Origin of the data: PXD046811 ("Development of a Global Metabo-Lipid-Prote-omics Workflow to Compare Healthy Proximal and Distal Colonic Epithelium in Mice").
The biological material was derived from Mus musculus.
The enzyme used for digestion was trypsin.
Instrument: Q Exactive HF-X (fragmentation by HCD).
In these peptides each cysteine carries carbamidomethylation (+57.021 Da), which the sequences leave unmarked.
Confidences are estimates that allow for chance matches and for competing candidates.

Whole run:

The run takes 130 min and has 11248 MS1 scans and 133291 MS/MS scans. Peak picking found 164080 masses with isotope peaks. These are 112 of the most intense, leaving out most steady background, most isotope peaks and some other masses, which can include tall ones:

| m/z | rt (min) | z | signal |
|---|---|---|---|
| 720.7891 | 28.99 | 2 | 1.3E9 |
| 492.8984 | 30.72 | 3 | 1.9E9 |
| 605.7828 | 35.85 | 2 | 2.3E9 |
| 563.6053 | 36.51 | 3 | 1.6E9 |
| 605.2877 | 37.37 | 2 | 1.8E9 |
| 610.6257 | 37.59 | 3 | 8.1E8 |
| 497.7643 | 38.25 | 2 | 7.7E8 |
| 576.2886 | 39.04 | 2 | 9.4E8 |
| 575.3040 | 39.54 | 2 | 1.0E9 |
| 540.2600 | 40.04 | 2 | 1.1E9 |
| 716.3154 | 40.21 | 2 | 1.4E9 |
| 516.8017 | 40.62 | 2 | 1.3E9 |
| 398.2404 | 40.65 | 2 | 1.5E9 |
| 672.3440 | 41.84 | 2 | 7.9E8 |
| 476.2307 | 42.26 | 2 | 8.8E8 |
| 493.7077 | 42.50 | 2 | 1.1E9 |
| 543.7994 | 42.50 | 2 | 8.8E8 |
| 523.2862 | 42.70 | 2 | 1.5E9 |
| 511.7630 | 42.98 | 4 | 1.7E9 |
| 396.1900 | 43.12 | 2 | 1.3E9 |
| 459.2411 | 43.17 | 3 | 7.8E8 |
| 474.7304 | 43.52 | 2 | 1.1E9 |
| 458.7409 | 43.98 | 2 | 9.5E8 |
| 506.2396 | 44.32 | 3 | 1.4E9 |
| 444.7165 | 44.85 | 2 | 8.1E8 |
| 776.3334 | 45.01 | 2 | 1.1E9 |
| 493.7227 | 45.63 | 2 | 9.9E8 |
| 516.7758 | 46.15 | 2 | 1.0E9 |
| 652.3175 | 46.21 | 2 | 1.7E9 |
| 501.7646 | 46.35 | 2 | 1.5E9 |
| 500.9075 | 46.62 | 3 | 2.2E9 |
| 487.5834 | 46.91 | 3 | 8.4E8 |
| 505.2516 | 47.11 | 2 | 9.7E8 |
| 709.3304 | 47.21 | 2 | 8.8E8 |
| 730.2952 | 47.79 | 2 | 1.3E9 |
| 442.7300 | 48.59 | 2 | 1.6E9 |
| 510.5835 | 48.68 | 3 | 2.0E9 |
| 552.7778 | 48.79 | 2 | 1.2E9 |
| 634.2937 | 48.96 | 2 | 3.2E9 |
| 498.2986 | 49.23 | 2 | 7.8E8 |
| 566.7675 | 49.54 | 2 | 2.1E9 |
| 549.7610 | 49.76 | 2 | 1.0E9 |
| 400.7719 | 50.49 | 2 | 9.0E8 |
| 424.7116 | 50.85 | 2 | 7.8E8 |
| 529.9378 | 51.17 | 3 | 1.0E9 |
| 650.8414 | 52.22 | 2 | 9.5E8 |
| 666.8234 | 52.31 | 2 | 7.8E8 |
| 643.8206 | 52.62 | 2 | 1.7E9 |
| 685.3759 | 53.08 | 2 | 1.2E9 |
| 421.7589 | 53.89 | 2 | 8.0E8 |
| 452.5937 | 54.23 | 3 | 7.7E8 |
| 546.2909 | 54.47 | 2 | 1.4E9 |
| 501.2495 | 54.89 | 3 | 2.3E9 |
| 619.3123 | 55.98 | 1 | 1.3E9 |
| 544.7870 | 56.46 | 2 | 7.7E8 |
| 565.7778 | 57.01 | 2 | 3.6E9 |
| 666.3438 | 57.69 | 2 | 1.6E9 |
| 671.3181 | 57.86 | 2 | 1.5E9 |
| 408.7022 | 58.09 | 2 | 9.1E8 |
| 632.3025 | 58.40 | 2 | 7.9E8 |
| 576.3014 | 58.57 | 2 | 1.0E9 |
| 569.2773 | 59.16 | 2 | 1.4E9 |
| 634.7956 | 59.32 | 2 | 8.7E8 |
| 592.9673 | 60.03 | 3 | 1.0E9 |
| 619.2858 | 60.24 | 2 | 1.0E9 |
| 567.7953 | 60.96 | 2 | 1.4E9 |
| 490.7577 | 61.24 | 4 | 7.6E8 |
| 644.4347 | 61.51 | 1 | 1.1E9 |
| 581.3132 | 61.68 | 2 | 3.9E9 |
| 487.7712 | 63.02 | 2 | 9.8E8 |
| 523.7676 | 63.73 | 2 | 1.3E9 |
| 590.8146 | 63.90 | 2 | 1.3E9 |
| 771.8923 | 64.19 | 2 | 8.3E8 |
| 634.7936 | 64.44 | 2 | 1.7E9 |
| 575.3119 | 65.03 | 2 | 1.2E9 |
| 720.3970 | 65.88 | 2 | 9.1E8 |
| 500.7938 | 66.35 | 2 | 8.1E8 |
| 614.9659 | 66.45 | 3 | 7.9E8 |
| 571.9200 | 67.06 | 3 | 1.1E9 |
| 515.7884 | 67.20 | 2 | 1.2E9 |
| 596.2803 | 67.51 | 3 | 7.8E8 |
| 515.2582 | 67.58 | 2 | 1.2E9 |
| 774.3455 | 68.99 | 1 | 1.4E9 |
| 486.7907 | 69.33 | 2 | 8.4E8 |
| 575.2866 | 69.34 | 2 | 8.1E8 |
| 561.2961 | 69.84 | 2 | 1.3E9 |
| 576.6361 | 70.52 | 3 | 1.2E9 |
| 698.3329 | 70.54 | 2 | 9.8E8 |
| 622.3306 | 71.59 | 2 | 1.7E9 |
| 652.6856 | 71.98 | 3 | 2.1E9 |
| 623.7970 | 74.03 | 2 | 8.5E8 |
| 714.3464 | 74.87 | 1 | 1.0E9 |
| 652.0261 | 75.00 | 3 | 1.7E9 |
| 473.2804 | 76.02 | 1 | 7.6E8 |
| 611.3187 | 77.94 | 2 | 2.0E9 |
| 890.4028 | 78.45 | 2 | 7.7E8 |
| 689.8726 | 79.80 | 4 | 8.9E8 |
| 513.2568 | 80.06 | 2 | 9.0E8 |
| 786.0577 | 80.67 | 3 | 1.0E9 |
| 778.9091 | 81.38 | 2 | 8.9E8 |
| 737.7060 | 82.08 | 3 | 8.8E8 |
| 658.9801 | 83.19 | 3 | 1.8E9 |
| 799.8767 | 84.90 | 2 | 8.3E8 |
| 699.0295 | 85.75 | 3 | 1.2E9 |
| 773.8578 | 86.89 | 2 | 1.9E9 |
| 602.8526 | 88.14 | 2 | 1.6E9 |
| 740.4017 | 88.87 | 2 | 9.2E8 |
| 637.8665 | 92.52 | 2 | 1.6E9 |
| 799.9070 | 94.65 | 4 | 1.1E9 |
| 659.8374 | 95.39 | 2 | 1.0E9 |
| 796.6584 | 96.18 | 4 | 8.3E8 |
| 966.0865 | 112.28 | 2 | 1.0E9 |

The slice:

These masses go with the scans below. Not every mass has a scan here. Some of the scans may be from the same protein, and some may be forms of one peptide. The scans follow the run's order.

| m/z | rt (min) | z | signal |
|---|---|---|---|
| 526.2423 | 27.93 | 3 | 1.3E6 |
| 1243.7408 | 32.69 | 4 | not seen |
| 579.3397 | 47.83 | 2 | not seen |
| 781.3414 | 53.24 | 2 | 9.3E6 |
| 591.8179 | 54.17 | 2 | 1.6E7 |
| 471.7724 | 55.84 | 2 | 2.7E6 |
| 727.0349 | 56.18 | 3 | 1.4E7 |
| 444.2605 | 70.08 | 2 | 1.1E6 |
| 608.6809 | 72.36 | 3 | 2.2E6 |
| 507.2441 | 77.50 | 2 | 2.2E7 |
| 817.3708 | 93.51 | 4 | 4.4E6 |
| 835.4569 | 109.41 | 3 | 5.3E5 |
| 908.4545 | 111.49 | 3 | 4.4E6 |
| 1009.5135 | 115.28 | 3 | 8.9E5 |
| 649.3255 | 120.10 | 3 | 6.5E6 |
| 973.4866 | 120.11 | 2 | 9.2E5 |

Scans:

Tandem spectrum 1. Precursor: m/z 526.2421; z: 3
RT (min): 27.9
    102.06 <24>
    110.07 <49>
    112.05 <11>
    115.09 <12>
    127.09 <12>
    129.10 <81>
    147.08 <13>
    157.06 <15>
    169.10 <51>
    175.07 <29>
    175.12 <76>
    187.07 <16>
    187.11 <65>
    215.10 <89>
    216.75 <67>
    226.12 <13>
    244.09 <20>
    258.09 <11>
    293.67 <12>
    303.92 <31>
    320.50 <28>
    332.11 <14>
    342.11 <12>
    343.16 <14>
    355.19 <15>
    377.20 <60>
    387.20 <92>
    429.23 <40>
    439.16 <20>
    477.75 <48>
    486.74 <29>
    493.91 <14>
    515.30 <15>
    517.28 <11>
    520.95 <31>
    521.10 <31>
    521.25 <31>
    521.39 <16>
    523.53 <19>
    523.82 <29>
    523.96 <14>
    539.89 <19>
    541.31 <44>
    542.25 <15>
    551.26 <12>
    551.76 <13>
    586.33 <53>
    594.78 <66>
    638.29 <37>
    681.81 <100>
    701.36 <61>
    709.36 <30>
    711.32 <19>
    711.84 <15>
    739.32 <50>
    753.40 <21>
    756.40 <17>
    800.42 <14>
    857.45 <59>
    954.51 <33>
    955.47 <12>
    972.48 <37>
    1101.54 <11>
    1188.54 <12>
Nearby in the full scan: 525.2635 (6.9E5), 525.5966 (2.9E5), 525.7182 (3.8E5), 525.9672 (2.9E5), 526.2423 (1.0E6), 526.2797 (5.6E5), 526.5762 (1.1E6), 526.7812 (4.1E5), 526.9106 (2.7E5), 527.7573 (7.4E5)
Matches:
* VDSSSEDGVDAKPDR: 99%
Ion assignments: 175.12 (y1) | 387.20 (y3) | 515.30 (y4) | 586.33 (y5) | 293.67 (y5(2+)) | 701.36 (y6) | 800.42 (y7) | 857.45 (y8) | 429.23 (y8(2+)) | 972.48 (y9) | 486.74 (y9(2+)) | 551.26 (y10(2+)) | 1188.54 (y11) | 594.78 (y11(2+)) | 638.29 (y12(2+)) | 681.81 (y13(2+)) | 739.32 (y14(2+)) | 215.10 (b2) | 542.25 (y10-H2O(2+)) | 187.11 (a2) | 147.08 (internal-SS-CO) | 157.06 (internal-SS-H2O) | 175.07 (internal-SS) | 187.07 (internal-DA) | 332.11 (internal-SED) | 343.16 (internal-GVDA) | 102.06 (imm(E)) | 551.76 (y10(2+) iso1)

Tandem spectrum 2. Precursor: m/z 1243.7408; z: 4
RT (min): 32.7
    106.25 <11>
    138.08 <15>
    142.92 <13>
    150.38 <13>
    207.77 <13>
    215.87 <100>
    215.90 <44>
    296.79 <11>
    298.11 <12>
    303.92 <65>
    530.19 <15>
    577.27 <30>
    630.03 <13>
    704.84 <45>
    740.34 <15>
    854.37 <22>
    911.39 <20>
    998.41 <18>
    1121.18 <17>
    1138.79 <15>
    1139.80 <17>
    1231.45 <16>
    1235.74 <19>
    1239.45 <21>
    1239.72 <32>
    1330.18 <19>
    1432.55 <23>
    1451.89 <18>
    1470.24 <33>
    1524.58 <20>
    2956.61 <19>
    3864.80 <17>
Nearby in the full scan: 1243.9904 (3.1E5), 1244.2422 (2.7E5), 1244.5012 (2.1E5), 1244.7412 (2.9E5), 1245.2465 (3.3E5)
Matches: unidentified

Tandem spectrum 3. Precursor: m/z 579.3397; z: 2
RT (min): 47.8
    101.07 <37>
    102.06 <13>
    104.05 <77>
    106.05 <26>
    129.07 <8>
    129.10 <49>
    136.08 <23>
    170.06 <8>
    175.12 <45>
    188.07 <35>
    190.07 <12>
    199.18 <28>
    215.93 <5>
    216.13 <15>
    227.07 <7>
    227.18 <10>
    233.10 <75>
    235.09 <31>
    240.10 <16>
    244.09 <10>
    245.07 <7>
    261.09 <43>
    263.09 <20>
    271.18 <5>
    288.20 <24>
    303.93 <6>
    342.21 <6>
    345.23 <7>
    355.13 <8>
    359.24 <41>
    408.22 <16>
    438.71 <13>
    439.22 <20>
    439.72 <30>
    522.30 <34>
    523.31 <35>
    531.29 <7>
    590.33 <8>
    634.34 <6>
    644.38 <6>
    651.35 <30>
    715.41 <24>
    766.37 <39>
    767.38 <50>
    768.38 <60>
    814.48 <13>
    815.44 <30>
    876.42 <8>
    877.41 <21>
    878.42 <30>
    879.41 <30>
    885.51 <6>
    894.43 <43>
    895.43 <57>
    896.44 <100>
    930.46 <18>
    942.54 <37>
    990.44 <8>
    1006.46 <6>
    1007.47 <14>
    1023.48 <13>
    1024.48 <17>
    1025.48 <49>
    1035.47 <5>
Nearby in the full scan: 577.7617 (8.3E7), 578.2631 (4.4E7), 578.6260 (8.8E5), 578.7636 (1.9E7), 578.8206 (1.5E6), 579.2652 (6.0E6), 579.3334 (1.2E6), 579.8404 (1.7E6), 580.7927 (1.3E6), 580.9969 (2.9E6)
Matches:
* SKGAVAIADAVR: 90%
Ion assignments: 175.12 (y1) | 345.23 (y3) | 531.29 (y5) | 644.38 (y6) | 715.41 (y7) | 814.48 (y8) | 885.51 (y9) | 942.54 (y10) | 216.13 (b2)
Probable second peptide in the scan: MEQDEYALR, charge 2, m/z 577.76; its peaks: 261.09 (b2) | 288.20 (y2) | 359.24 (y3) | 522.30 (y4) | 651.35 (y5) | 766.37 (y6) | 894.43 (y7) | 1023.48 (y8)

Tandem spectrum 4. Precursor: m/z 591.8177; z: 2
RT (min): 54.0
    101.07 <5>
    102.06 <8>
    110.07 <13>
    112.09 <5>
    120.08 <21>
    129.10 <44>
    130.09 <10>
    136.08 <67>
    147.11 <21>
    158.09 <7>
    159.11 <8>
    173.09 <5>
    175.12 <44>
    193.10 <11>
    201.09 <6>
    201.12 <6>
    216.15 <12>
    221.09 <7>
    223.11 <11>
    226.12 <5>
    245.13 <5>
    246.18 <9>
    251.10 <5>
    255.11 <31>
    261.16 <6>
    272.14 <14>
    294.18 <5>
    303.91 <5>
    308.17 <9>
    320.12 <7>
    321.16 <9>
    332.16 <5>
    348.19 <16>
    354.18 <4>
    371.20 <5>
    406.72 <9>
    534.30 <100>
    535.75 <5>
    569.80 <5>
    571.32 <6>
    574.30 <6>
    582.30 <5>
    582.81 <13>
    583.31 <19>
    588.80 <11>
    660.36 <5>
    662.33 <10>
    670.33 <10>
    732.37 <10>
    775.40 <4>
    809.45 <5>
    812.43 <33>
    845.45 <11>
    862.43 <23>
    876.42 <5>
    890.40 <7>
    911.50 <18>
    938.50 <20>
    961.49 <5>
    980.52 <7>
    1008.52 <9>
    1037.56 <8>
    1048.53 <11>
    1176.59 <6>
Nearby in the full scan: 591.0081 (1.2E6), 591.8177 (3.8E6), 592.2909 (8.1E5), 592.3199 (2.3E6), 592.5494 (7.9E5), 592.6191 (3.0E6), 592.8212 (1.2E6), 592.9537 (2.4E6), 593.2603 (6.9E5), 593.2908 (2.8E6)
Matches:
* DRVPTYLYR: 99%
Ion assignments: 175.12 (y1) | 812.43 (y6) | 406.72 (y6(2+)) | 911.50 (y7) | 534.30 (y8(2+)) | 272.14 (b2) | 371.20 (b3) | 732.37 (b6) | 845.45 (b7) | 1008.52 (b8) | 158.09 (y1-NH3) | 321.16 (y2-NH3) | 255.11 (b2-NH3) | 354.18 (b3-NH3) | 226.12 (b4-NH3(2+)) | 980.52 (a8) | 582.81 (prec-H2O(2+)) | 583.31 (prec-NH3(2+)) | 112.09 (imm(R-NH3)) | 136.08 (imm(Y))
Probable second peptide in the scan: YSSVYGASVSDEDLKR, charge 3, m/z 592.62; its peaks: 251.10 (b2) | 660.36 (y5) | 775.40 (y6) | 862.43 (y7) | 961.49 (y8) | 1048.53 (y9) | 1176.59 (y11)

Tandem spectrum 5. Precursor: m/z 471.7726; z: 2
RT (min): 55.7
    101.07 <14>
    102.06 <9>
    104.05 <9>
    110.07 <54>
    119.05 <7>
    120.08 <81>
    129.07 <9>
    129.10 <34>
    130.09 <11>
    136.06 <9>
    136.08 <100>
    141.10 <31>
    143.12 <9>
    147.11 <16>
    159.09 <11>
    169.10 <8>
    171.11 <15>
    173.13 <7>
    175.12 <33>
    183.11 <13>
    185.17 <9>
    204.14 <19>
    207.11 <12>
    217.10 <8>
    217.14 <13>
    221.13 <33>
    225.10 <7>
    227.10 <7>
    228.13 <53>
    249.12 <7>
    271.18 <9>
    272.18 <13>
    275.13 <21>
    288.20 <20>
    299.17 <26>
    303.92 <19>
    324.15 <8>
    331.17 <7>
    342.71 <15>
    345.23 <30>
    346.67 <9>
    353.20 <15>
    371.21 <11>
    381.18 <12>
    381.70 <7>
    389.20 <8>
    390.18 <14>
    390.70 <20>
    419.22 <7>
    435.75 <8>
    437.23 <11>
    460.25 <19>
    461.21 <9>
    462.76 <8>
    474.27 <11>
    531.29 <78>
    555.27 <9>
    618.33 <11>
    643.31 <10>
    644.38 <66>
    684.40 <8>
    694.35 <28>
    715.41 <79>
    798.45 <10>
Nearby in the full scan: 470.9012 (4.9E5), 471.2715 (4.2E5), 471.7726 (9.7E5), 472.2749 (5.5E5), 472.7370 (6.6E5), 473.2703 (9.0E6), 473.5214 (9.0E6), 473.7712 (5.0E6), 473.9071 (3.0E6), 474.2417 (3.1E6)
Compared with scan 3, this peptide measures about 215.13 Da lighter. The peaks in common include that scan's y1, y3, y5, y6 and y7.
Matches:
* GAVAIADAVR: 99%
Ion assignments: 175.12 (y1) | 345.23 (y3) | 460.25 (y4) | 531.29 (y5) | 644.38 (y6) | 715.41 (y7) | 129.07 (b2) | 228.13 (b3) | 299.17 (b4) | 101.07 (a2) | 271.18 (a4)

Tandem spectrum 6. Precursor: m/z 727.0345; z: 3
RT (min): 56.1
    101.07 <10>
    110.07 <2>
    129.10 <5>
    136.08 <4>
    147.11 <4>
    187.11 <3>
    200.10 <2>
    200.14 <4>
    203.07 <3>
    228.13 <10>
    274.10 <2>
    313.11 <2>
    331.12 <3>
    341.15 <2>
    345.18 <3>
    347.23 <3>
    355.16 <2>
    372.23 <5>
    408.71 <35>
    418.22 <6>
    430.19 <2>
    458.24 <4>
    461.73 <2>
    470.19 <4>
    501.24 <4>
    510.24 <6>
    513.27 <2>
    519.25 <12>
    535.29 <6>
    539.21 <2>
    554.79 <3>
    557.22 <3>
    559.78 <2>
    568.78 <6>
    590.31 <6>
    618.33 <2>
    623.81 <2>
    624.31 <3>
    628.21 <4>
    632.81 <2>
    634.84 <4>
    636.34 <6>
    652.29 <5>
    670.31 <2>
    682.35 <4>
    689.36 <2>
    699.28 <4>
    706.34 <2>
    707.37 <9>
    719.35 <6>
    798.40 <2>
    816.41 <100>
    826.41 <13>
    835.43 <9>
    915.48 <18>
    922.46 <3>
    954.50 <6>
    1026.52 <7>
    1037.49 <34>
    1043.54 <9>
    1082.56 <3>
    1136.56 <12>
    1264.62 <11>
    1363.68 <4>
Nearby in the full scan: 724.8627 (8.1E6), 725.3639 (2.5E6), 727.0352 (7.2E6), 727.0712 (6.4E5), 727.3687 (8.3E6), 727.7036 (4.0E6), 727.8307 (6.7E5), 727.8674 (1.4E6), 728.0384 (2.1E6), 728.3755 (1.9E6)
Matches:
* KGSVYTAQSDVQVPENESIK: 99%
Ion assignments: 147.11 (y1) | 347.23 (y3) | 590.31 (y5) | 719.35 (y6) | 816.41 (y7) | 408.71 (y7(2+)) | 915.48 (y8) | 458.24 (y8(2+)) | 1043.54 (y9) | 372.23 (b4) | 535.29 (b5) | 636.34 (b6) | 707.37 (b7) | 835.43 (b8) | 418.22 (b8(2+)) | 922.46 (b9) | 461.73 (b9(2+)) | 1037.49 (b10) | 519.25 (b10(2+)) | 1136.56 (b11) | 568.78 (b11(2+)) | 1264.62 (b12) | 632.81 (b12(2+)) | 1363.68 (b13) | 682.35 (b13(2+)) | 129.10 (y1-H2O) | 798.40 (y7-H2O) | 1026.52 (y9-NH3) | 513.27 (y9-H2O(2+)) | 618.33 (b6-H2O) | 689.36 (b7-H2O) | 345.18 (b7-H2O(2+)) | 510.24 (b10-H2O(2+)) | 559.78 (b11-H2O(2+)) | 623.81 (b12-H2O(2+)) | 187.11 (internal-SV) | 200.10 (internal-AQ) | 200.14 (internal-VQ-CO) | 203.07 (internal-SD) | 228.13 (internal-VQ) | 313.11 (internal-QSD-H2O) | 331.12 (internal-QSD) | 341.15 (internal-PEN) | 430.19 (internal-QSDV) | 470.19 (internal-PENE) | 557.22 (internal-PENES) | 670.31 (internal-PENESI) | 101.07 (imm(Q)) | 136.08 (imm(Y)) | 624.31 (b12-H2O(2+) iso1)

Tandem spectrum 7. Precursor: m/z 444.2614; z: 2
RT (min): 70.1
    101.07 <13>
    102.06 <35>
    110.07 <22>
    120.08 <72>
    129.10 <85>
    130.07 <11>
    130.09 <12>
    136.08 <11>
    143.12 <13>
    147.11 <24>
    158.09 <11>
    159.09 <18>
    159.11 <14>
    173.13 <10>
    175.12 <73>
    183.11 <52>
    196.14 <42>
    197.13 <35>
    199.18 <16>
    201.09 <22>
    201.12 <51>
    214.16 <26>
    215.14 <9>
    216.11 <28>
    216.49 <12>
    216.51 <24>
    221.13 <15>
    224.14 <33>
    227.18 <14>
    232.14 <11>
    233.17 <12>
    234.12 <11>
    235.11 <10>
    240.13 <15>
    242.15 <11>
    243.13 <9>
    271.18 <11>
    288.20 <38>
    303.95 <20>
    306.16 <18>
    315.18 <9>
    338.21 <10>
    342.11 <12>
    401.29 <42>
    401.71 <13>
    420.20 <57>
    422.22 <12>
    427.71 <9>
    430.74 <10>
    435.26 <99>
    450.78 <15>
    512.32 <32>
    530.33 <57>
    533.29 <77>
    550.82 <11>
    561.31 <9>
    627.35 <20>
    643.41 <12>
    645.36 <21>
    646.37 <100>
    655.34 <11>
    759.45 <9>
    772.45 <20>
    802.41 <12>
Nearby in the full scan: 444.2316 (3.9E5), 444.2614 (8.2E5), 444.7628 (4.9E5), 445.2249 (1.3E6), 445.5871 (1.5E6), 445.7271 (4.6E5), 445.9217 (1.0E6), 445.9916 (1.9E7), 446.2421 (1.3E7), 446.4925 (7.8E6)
Matches:
* QLLLNMR: 99%
Ion assignments: 175.12 (y1) | 306.16 (y2) | 420.20 (y3) | 533.29 (y4) | 646.37 (y5) | 759.45 (y6) | 242.15 (b2) | 158.09 (y1-NH3) | 315.18 (y5-NH3(2+)) | 224.14 (b2-H2O) | 338.21 (b3-NH3) | 101.07 (a1) | 214.16 (a2) | 435.26 (prec-H2O(2+))

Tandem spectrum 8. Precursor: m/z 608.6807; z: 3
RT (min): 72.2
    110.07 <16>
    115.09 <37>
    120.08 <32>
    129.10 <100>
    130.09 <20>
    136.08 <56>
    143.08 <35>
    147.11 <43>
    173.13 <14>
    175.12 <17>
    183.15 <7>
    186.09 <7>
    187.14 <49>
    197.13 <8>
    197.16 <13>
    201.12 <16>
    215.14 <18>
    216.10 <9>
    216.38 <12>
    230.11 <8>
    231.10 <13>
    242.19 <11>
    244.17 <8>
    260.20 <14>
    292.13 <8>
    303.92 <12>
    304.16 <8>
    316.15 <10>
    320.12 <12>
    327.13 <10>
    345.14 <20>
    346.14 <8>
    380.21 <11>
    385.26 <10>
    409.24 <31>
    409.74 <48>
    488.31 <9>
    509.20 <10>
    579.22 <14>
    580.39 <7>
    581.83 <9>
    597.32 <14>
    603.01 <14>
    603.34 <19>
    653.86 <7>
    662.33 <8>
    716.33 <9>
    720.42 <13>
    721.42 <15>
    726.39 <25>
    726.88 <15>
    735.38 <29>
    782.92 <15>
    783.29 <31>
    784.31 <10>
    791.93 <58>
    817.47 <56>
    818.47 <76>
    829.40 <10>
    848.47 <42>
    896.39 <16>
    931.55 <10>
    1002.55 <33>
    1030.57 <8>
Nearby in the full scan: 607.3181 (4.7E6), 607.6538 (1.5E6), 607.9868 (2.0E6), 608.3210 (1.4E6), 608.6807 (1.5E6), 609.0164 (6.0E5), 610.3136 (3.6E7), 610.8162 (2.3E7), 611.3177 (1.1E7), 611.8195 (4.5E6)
Matches:
* KLLSSDRNPPIDDLIK: 99%
Ion assignments: 147.11 (y1) | 260.20 (y2) | 187.14 (y3(2+)) | 488.31 (y4) | 603.34 (y5) | 735.38 (y13(2+)) | 791.93 (y14(2+)) | 848.47 (y15(2+)) | 242.19 (b2) | 782.92 (b14(2+)) | 129.10 (y1-H2O) | 130.09 (y1-NH3) | 581.83 (y10-H2O(2+)) | 603.01 (prec-NH3(3+))
Probable second peptide in the scan: AASDIAMTELPPTHPIR, charge 3, m/z 607.32; its peaks: 143.08 (b2) | 175.12 (y1) | 230.11 (b3) | 345.14 (b4) | 385.26 (y3) | 817.47 (y7)

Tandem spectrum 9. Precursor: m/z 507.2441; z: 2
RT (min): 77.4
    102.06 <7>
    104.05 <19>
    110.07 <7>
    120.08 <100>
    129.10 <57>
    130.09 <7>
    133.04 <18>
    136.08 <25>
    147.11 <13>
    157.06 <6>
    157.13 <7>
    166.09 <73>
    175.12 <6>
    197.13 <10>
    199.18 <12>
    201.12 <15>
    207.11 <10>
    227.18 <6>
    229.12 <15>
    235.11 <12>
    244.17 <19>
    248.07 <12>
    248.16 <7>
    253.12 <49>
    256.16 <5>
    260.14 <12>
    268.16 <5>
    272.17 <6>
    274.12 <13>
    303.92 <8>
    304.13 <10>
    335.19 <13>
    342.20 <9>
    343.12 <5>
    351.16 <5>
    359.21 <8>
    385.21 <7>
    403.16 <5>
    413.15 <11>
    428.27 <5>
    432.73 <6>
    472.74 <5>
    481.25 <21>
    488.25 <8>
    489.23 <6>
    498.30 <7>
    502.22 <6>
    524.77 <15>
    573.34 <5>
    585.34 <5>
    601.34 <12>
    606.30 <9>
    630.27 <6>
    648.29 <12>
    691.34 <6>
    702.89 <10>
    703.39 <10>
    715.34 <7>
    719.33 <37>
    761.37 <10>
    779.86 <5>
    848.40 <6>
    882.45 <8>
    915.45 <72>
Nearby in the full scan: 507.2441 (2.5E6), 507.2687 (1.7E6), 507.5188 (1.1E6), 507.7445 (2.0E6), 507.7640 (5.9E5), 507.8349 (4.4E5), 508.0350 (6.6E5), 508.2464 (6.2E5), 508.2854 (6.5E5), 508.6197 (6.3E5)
Matches:
* MKVELCSF: 99%
Ion assignments: 166.09 (y1) | 253.12 (y2) | 413.15 (y3) | 882.45 (y7) | 260.14 (b2) | 359.21 (b3) | 488.25 (b4) | 601.34 (b5) | 761.37 (b6) | 848.40 (b7) | 235.11 (y2-H2O) | 342.20 (internal-VEL) | 102.06 (imm(E)) | 104.05 (imm(M)) | 120.08 (imm(F)) | 133.04 (imm(C(cam)))

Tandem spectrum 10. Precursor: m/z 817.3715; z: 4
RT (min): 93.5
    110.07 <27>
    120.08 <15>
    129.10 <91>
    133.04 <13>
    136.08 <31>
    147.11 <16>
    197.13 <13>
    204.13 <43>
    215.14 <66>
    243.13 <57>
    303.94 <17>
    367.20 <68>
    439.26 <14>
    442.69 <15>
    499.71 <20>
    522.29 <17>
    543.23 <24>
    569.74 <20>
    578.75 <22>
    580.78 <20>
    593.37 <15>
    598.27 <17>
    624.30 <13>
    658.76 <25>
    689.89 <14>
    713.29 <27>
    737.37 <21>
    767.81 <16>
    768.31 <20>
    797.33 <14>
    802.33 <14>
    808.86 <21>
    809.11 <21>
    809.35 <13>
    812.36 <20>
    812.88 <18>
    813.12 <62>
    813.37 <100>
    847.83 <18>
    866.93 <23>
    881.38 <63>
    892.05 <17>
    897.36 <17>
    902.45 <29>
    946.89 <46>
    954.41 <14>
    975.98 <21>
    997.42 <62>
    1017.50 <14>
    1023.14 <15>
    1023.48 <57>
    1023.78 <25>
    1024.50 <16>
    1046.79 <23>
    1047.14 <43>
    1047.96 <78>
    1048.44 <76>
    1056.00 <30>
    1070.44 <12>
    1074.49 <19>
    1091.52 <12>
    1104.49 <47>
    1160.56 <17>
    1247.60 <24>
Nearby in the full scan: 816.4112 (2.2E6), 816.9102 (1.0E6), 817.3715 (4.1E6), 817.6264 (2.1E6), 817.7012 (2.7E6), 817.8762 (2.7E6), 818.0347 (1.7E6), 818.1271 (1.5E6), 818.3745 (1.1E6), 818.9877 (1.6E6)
Matches:
* KASEEDHSNSACFACVLLSHGEEDLIYGK: 99%
Ion assignments: 147.11 (y1) | 204.13 (y2) | 367.20 (y3) | 593.37 (y5) | 1160.56 (y10) | 580.78 (y10(2+)) | 1247.60 (y11) | 624.30 (y11(2+)) | 737.37 (y13(2+)) | 866.93 (y15(2+)) | 902.45 (y16(2+)) | 975.98 (y17(2+)) | 1056.00 (y18(2+)) | 1091.52 (y19(2+)) | 1046.79 (y28(3+)) | 797.33 (b7) | 442.69 (b8(2+)) | 499.71 (b9(2+)) | 543.23 (b10(2+)) | 578.75 (b11(2+)) | 658.76 (b12(2+)) | 767.81 (b14(2+)) | 847.83 (b15(2+)) | 897.36 (b16(2+)) | 892.05 (b24(3+)) | 129.10 (y1-H2O) | 569.74 (b11-H2O(2+)) | 812.88 (prec-H2O(4+)) | 813.12 (prec-NH3(4+)) | 110.07 (imm(H)) | 120.08 (imm(F)) | 133.04 (imm(C(cam))) | 136.08 (imm(Y)) | 768.31 (b14(2+) iso1) | 813.37 (prec-NH3(4+) iso1)

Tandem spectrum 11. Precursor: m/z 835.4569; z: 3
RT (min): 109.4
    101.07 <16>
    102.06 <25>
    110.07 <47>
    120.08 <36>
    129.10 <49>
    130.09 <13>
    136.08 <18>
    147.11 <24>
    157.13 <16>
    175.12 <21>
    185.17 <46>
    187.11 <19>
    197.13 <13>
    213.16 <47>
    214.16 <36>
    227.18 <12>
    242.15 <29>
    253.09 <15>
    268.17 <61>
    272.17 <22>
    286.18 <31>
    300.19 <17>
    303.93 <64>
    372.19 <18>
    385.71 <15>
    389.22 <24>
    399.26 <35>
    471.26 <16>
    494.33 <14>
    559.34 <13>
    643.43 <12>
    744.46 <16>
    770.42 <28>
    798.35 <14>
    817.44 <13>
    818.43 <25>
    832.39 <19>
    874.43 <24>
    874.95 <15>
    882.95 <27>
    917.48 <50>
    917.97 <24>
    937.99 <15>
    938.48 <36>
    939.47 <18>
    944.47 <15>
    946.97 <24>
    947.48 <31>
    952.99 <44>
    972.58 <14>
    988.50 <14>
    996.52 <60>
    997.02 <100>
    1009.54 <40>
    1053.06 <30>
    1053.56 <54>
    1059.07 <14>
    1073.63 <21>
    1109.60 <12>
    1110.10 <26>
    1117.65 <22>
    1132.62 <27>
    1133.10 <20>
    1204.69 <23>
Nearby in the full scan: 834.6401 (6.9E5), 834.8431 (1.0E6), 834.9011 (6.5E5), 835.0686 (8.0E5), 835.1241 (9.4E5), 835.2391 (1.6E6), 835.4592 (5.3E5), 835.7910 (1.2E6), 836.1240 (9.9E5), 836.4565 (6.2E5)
Matches:
* VSVLIVQ(deam)QTDTSDPEKVVSAFLK: 55%
* VSVLIVQQTDTSDPEKVVSAFLK via the M+1 peak: 20%
* VSVLIVQQ(deam)TDTSDPEKVVSAFLK: 10%
Ion assignments for the first candidate: 147.11 (y1) | 559.34 (y10(2+)) | 882.95 (y16(2+)) | 947.48 (y17(2+)) | 997.02 (y18(2+)) | 1053.56 (y19(2+)) | 1110.10 (y20(2+)) | 187.11 (b2) | 286.18 (b3) | 399.26 (b4) | 129.10 (y1-H2O) | 130.09 (y1-NH3) | 938.48 (y17-H2O(2+)) | 988.50 (y18-NH3(2+)) | 268.17 (b3-H2O) | 494.33 (b5-H2O) | 300.19 (internal-SVL) | 101.07 (imm(Q)) | 102.06 (imm(E)) | 120.08 (imm(F))

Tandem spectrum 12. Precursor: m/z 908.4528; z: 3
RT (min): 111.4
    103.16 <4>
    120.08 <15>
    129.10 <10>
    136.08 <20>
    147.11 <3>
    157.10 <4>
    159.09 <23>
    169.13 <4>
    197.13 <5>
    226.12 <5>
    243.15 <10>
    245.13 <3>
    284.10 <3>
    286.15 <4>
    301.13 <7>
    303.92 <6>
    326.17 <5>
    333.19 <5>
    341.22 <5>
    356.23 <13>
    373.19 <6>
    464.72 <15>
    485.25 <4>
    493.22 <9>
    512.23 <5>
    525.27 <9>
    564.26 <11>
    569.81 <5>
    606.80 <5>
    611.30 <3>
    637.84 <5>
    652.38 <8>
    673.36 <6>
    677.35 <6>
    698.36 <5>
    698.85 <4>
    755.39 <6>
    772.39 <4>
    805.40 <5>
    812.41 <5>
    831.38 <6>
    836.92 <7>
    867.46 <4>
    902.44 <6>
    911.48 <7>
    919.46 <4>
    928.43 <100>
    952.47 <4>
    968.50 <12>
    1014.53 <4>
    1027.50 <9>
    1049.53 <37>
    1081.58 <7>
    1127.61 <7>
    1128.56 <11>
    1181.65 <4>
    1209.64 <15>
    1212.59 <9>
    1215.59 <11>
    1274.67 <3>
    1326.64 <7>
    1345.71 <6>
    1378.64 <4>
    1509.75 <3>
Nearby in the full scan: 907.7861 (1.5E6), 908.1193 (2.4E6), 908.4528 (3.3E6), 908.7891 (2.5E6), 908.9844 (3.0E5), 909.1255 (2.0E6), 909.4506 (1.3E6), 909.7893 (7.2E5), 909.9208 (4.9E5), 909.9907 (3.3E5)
Matches:
* NKIPVEADFLFAYSTVPGYYSWR: 99%
Ion assignments: 611.30 (y4) | 831.38 (y6) | 928.43 (y7) | 464.72 (y7(2+)) | 1027.50 (y8) | 1128.56 (y9) | 1215.59 (y10) | 1378.64 (y11) | 243.15 (b2) | 356.23 (b3) | 867.46 (b8) | 1014.53 (b9) | 1127.61 (b10) | 1274.67 (b11) | 637.84 (b11(2+)) | 1345.71 (b12) | 673.36 (b12(2+)) | 226.12 (b2-NH3) | 169.13 (internal-PV-CO) | 197.13 (internal-PV) | 326.17 (internal-PVE) | 512.23 (internal-PVEAD) | 120.08 (imm(F)) | 136.08 (imm(Y)) | 159.09 (imm(W))

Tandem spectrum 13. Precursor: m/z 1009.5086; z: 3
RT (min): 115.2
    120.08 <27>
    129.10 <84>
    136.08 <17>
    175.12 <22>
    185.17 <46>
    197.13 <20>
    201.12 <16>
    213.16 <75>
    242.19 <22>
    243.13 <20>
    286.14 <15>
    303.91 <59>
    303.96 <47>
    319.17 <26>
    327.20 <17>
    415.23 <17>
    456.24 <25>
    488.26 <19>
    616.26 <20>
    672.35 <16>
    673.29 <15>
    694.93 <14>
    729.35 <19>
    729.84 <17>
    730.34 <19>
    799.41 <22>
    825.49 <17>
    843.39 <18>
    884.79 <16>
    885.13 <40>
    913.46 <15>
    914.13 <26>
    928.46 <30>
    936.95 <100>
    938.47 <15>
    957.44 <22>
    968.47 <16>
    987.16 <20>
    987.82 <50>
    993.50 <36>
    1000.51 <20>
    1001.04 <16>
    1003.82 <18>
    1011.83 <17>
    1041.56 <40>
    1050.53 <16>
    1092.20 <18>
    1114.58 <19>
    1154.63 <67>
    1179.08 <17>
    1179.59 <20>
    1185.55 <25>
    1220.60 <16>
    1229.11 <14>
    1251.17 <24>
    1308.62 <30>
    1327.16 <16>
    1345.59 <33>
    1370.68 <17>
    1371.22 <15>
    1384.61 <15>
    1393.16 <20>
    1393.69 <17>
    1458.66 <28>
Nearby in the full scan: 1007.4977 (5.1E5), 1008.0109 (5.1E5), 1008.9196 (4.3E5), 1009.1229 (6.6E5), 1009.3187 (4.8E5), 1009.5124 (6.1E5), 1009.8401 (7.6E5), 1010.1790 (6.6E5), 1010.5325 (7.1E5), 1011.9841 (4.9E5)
Matches:
* LKGIEEEEILPGFILCDLNNLCHSGR: 99%
Ion assignments: 175.12 (y1) | 319.17 (y3) | 456.24 (y4) | 616.26 (y5) | 729.35 (y6) | 843.39 (y7) | 957.44 (y8) | 1185.55 (y10) | 1345.59 (y11) | 673.29 (y11(2+)) | 1458.66 (y12) | 729.84 (y12(2+)) | 936.95 (y16(2+)) | 993.50 (y17(2+)) | 1179.08 (y20(2+)) | 1393.16 (y24(2+)) | 242.19 (b2) | 799.41 (b7) | 928.46 (b8) | 1041.56 (b9) | 1154.63 (b10) | 1003.82 (prec-NH3(3+)) | 415.23 (internal-LPGF) | 120.08 (imm(F)) | 730.34 (y12(2+) iso1)

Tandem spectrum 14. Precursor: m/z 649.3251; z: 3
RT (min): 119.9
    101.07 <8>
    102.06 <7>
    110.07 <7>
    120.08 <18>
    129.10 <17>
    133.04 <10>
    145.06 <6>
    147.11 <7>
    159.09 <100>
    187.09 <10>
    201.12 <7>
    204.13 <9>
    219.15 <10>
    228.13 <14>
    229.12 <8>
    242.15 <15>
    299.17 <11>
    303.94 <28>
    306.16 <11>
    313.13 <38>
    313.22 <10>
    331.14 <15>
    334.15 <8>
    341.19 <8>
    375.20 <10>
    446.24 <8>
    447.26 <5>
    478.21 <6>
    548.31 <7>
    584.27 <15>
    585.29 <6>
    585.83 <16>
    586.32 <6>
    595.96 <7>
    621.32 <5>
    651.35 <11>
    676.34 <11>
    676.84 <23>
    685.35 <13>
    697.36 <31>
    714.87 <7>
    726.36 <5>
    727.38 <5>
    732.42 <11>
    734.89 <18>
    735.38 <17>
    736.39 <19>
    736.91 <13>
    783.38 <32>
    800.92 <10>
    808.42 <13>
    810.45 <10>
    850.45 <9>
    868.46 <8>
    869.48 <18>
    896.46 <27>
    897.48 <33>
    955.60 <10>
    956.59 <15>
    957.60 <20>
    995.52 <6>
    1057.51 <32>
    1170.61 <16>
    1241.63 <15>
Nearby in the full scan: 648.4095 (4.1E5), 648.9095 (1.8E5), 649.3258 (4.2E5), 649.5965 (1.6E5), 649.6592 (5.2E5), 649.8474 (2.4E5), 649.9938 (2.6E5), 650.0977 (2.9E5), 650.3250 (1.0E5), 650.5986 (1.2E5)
Matches:
* GSWFVQALCSILNEHGK: 99%
Ion assignments: 147.11 (y1) | 204.13 (y2) | 341.19 (y3) | 584.27 (y5) | 697.36 (y6) | 810.45 (y7) | 897.48 (y8) | 1057.51 (y9) | 1241.63 (y11) | 621.32 (y11(2+)) | 685.35 (y12(2+)) | 734.89 (y13(2+)) | 808.42 (y14(2+)) | 145.06 (b2) | 331.14 (b3) | 478.21 (b4) | 129.10 (y1-H2O) | 676.34 (y12-H2O(2+)) | 676.84 (y12-NH3(2+)) | 726.36 (y13-NH3(2+)) | 313.13 (b3-H2O) | 201.12 (internal-SI) | 228.13 (internal-VQ) | 299.17 (internal-VQA) | 306.16 (internal-WF-CO) | 334.15 (internal-WF) | 375.20 (internal-FVQ) | 446.24 (internal-FVQA) | 101.07 (imm(Q)) | 102.06 (imm(E)) | 110.07 (imm(H)) | 120.08 (imm(F)) | 133.04 (imm(C(cam))) | 159.09 (imm(W))
Probable second peptide in the scan: VIHDNFGIVEGLMTTVHAITATQK, charge 4, m/z 649.60; its peaks: 447.26 (y4) | 548.31 (y5) | 783.38 (b7) | 869.48 (y8) | 896.46 (b8)

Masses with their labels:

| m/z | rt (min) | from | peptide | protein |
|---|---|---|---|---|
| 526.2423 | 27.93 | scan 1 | VDSSSEDGVDAKPDR | Casp7 |
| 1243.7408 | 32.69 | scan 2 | unknown | - |
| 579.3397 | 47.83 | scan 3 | SKGAVAIADAVR | Rangap1 |
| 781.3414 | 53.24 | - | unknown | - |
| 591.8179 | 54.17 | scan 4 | DRVPTYLYR | Casp7 |
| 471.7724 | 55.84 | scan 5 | GAVAIADAVR | Rangap1 |
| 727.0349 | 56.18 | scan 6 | KGSVYTAQSDVQVPENESIK | F11r |
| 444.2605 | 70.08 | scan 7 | QLLLNMR | Ptpn2 |
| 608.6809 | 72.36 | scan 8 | KLLSSDRNPPIDDLIK | Kpna4 (or a close relative) |
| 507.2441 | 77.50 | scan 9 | MKVELCSF | Rpl24 |
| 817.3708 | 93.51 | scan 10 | KASEEDHSNSACFACVLLSHGEEDLIYGK | Casp7 |
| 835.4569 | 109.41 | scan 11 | VSVLIVQ(deam)QTDTSDPEKVVSAFLK (modification uncertain) | Rangap1 |
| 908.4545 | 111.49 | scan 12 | NKIPVEADFLFAYSTVPGYYSWR | Casp7 |
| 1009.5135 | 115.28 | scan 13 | LKGIEEEEILPGFILCDLNNLCHSGR | Gspt1 |
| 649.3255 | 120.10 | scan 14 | GSWFVQALCSILNEHGK | Casp7 |
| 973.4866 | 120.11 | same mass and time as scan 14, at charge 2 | GSWFVQALCSILNEHGK | Casp7 |

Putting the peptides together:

- Scans 1, 4, 10, 12 and 14: 5 peptides of Caspase-7 (Casp7, P97864). These scans cover residues 14-28, 53-61, 125-153, 211-233 and 238-254 of its 303 residues.
- Scans 3, 5 and 11: 3 peptides of Ran GTPase-activating protein 1 (Rangap1, P46061). These scans cover residues 278-289 and 455-477 of its 589 residues.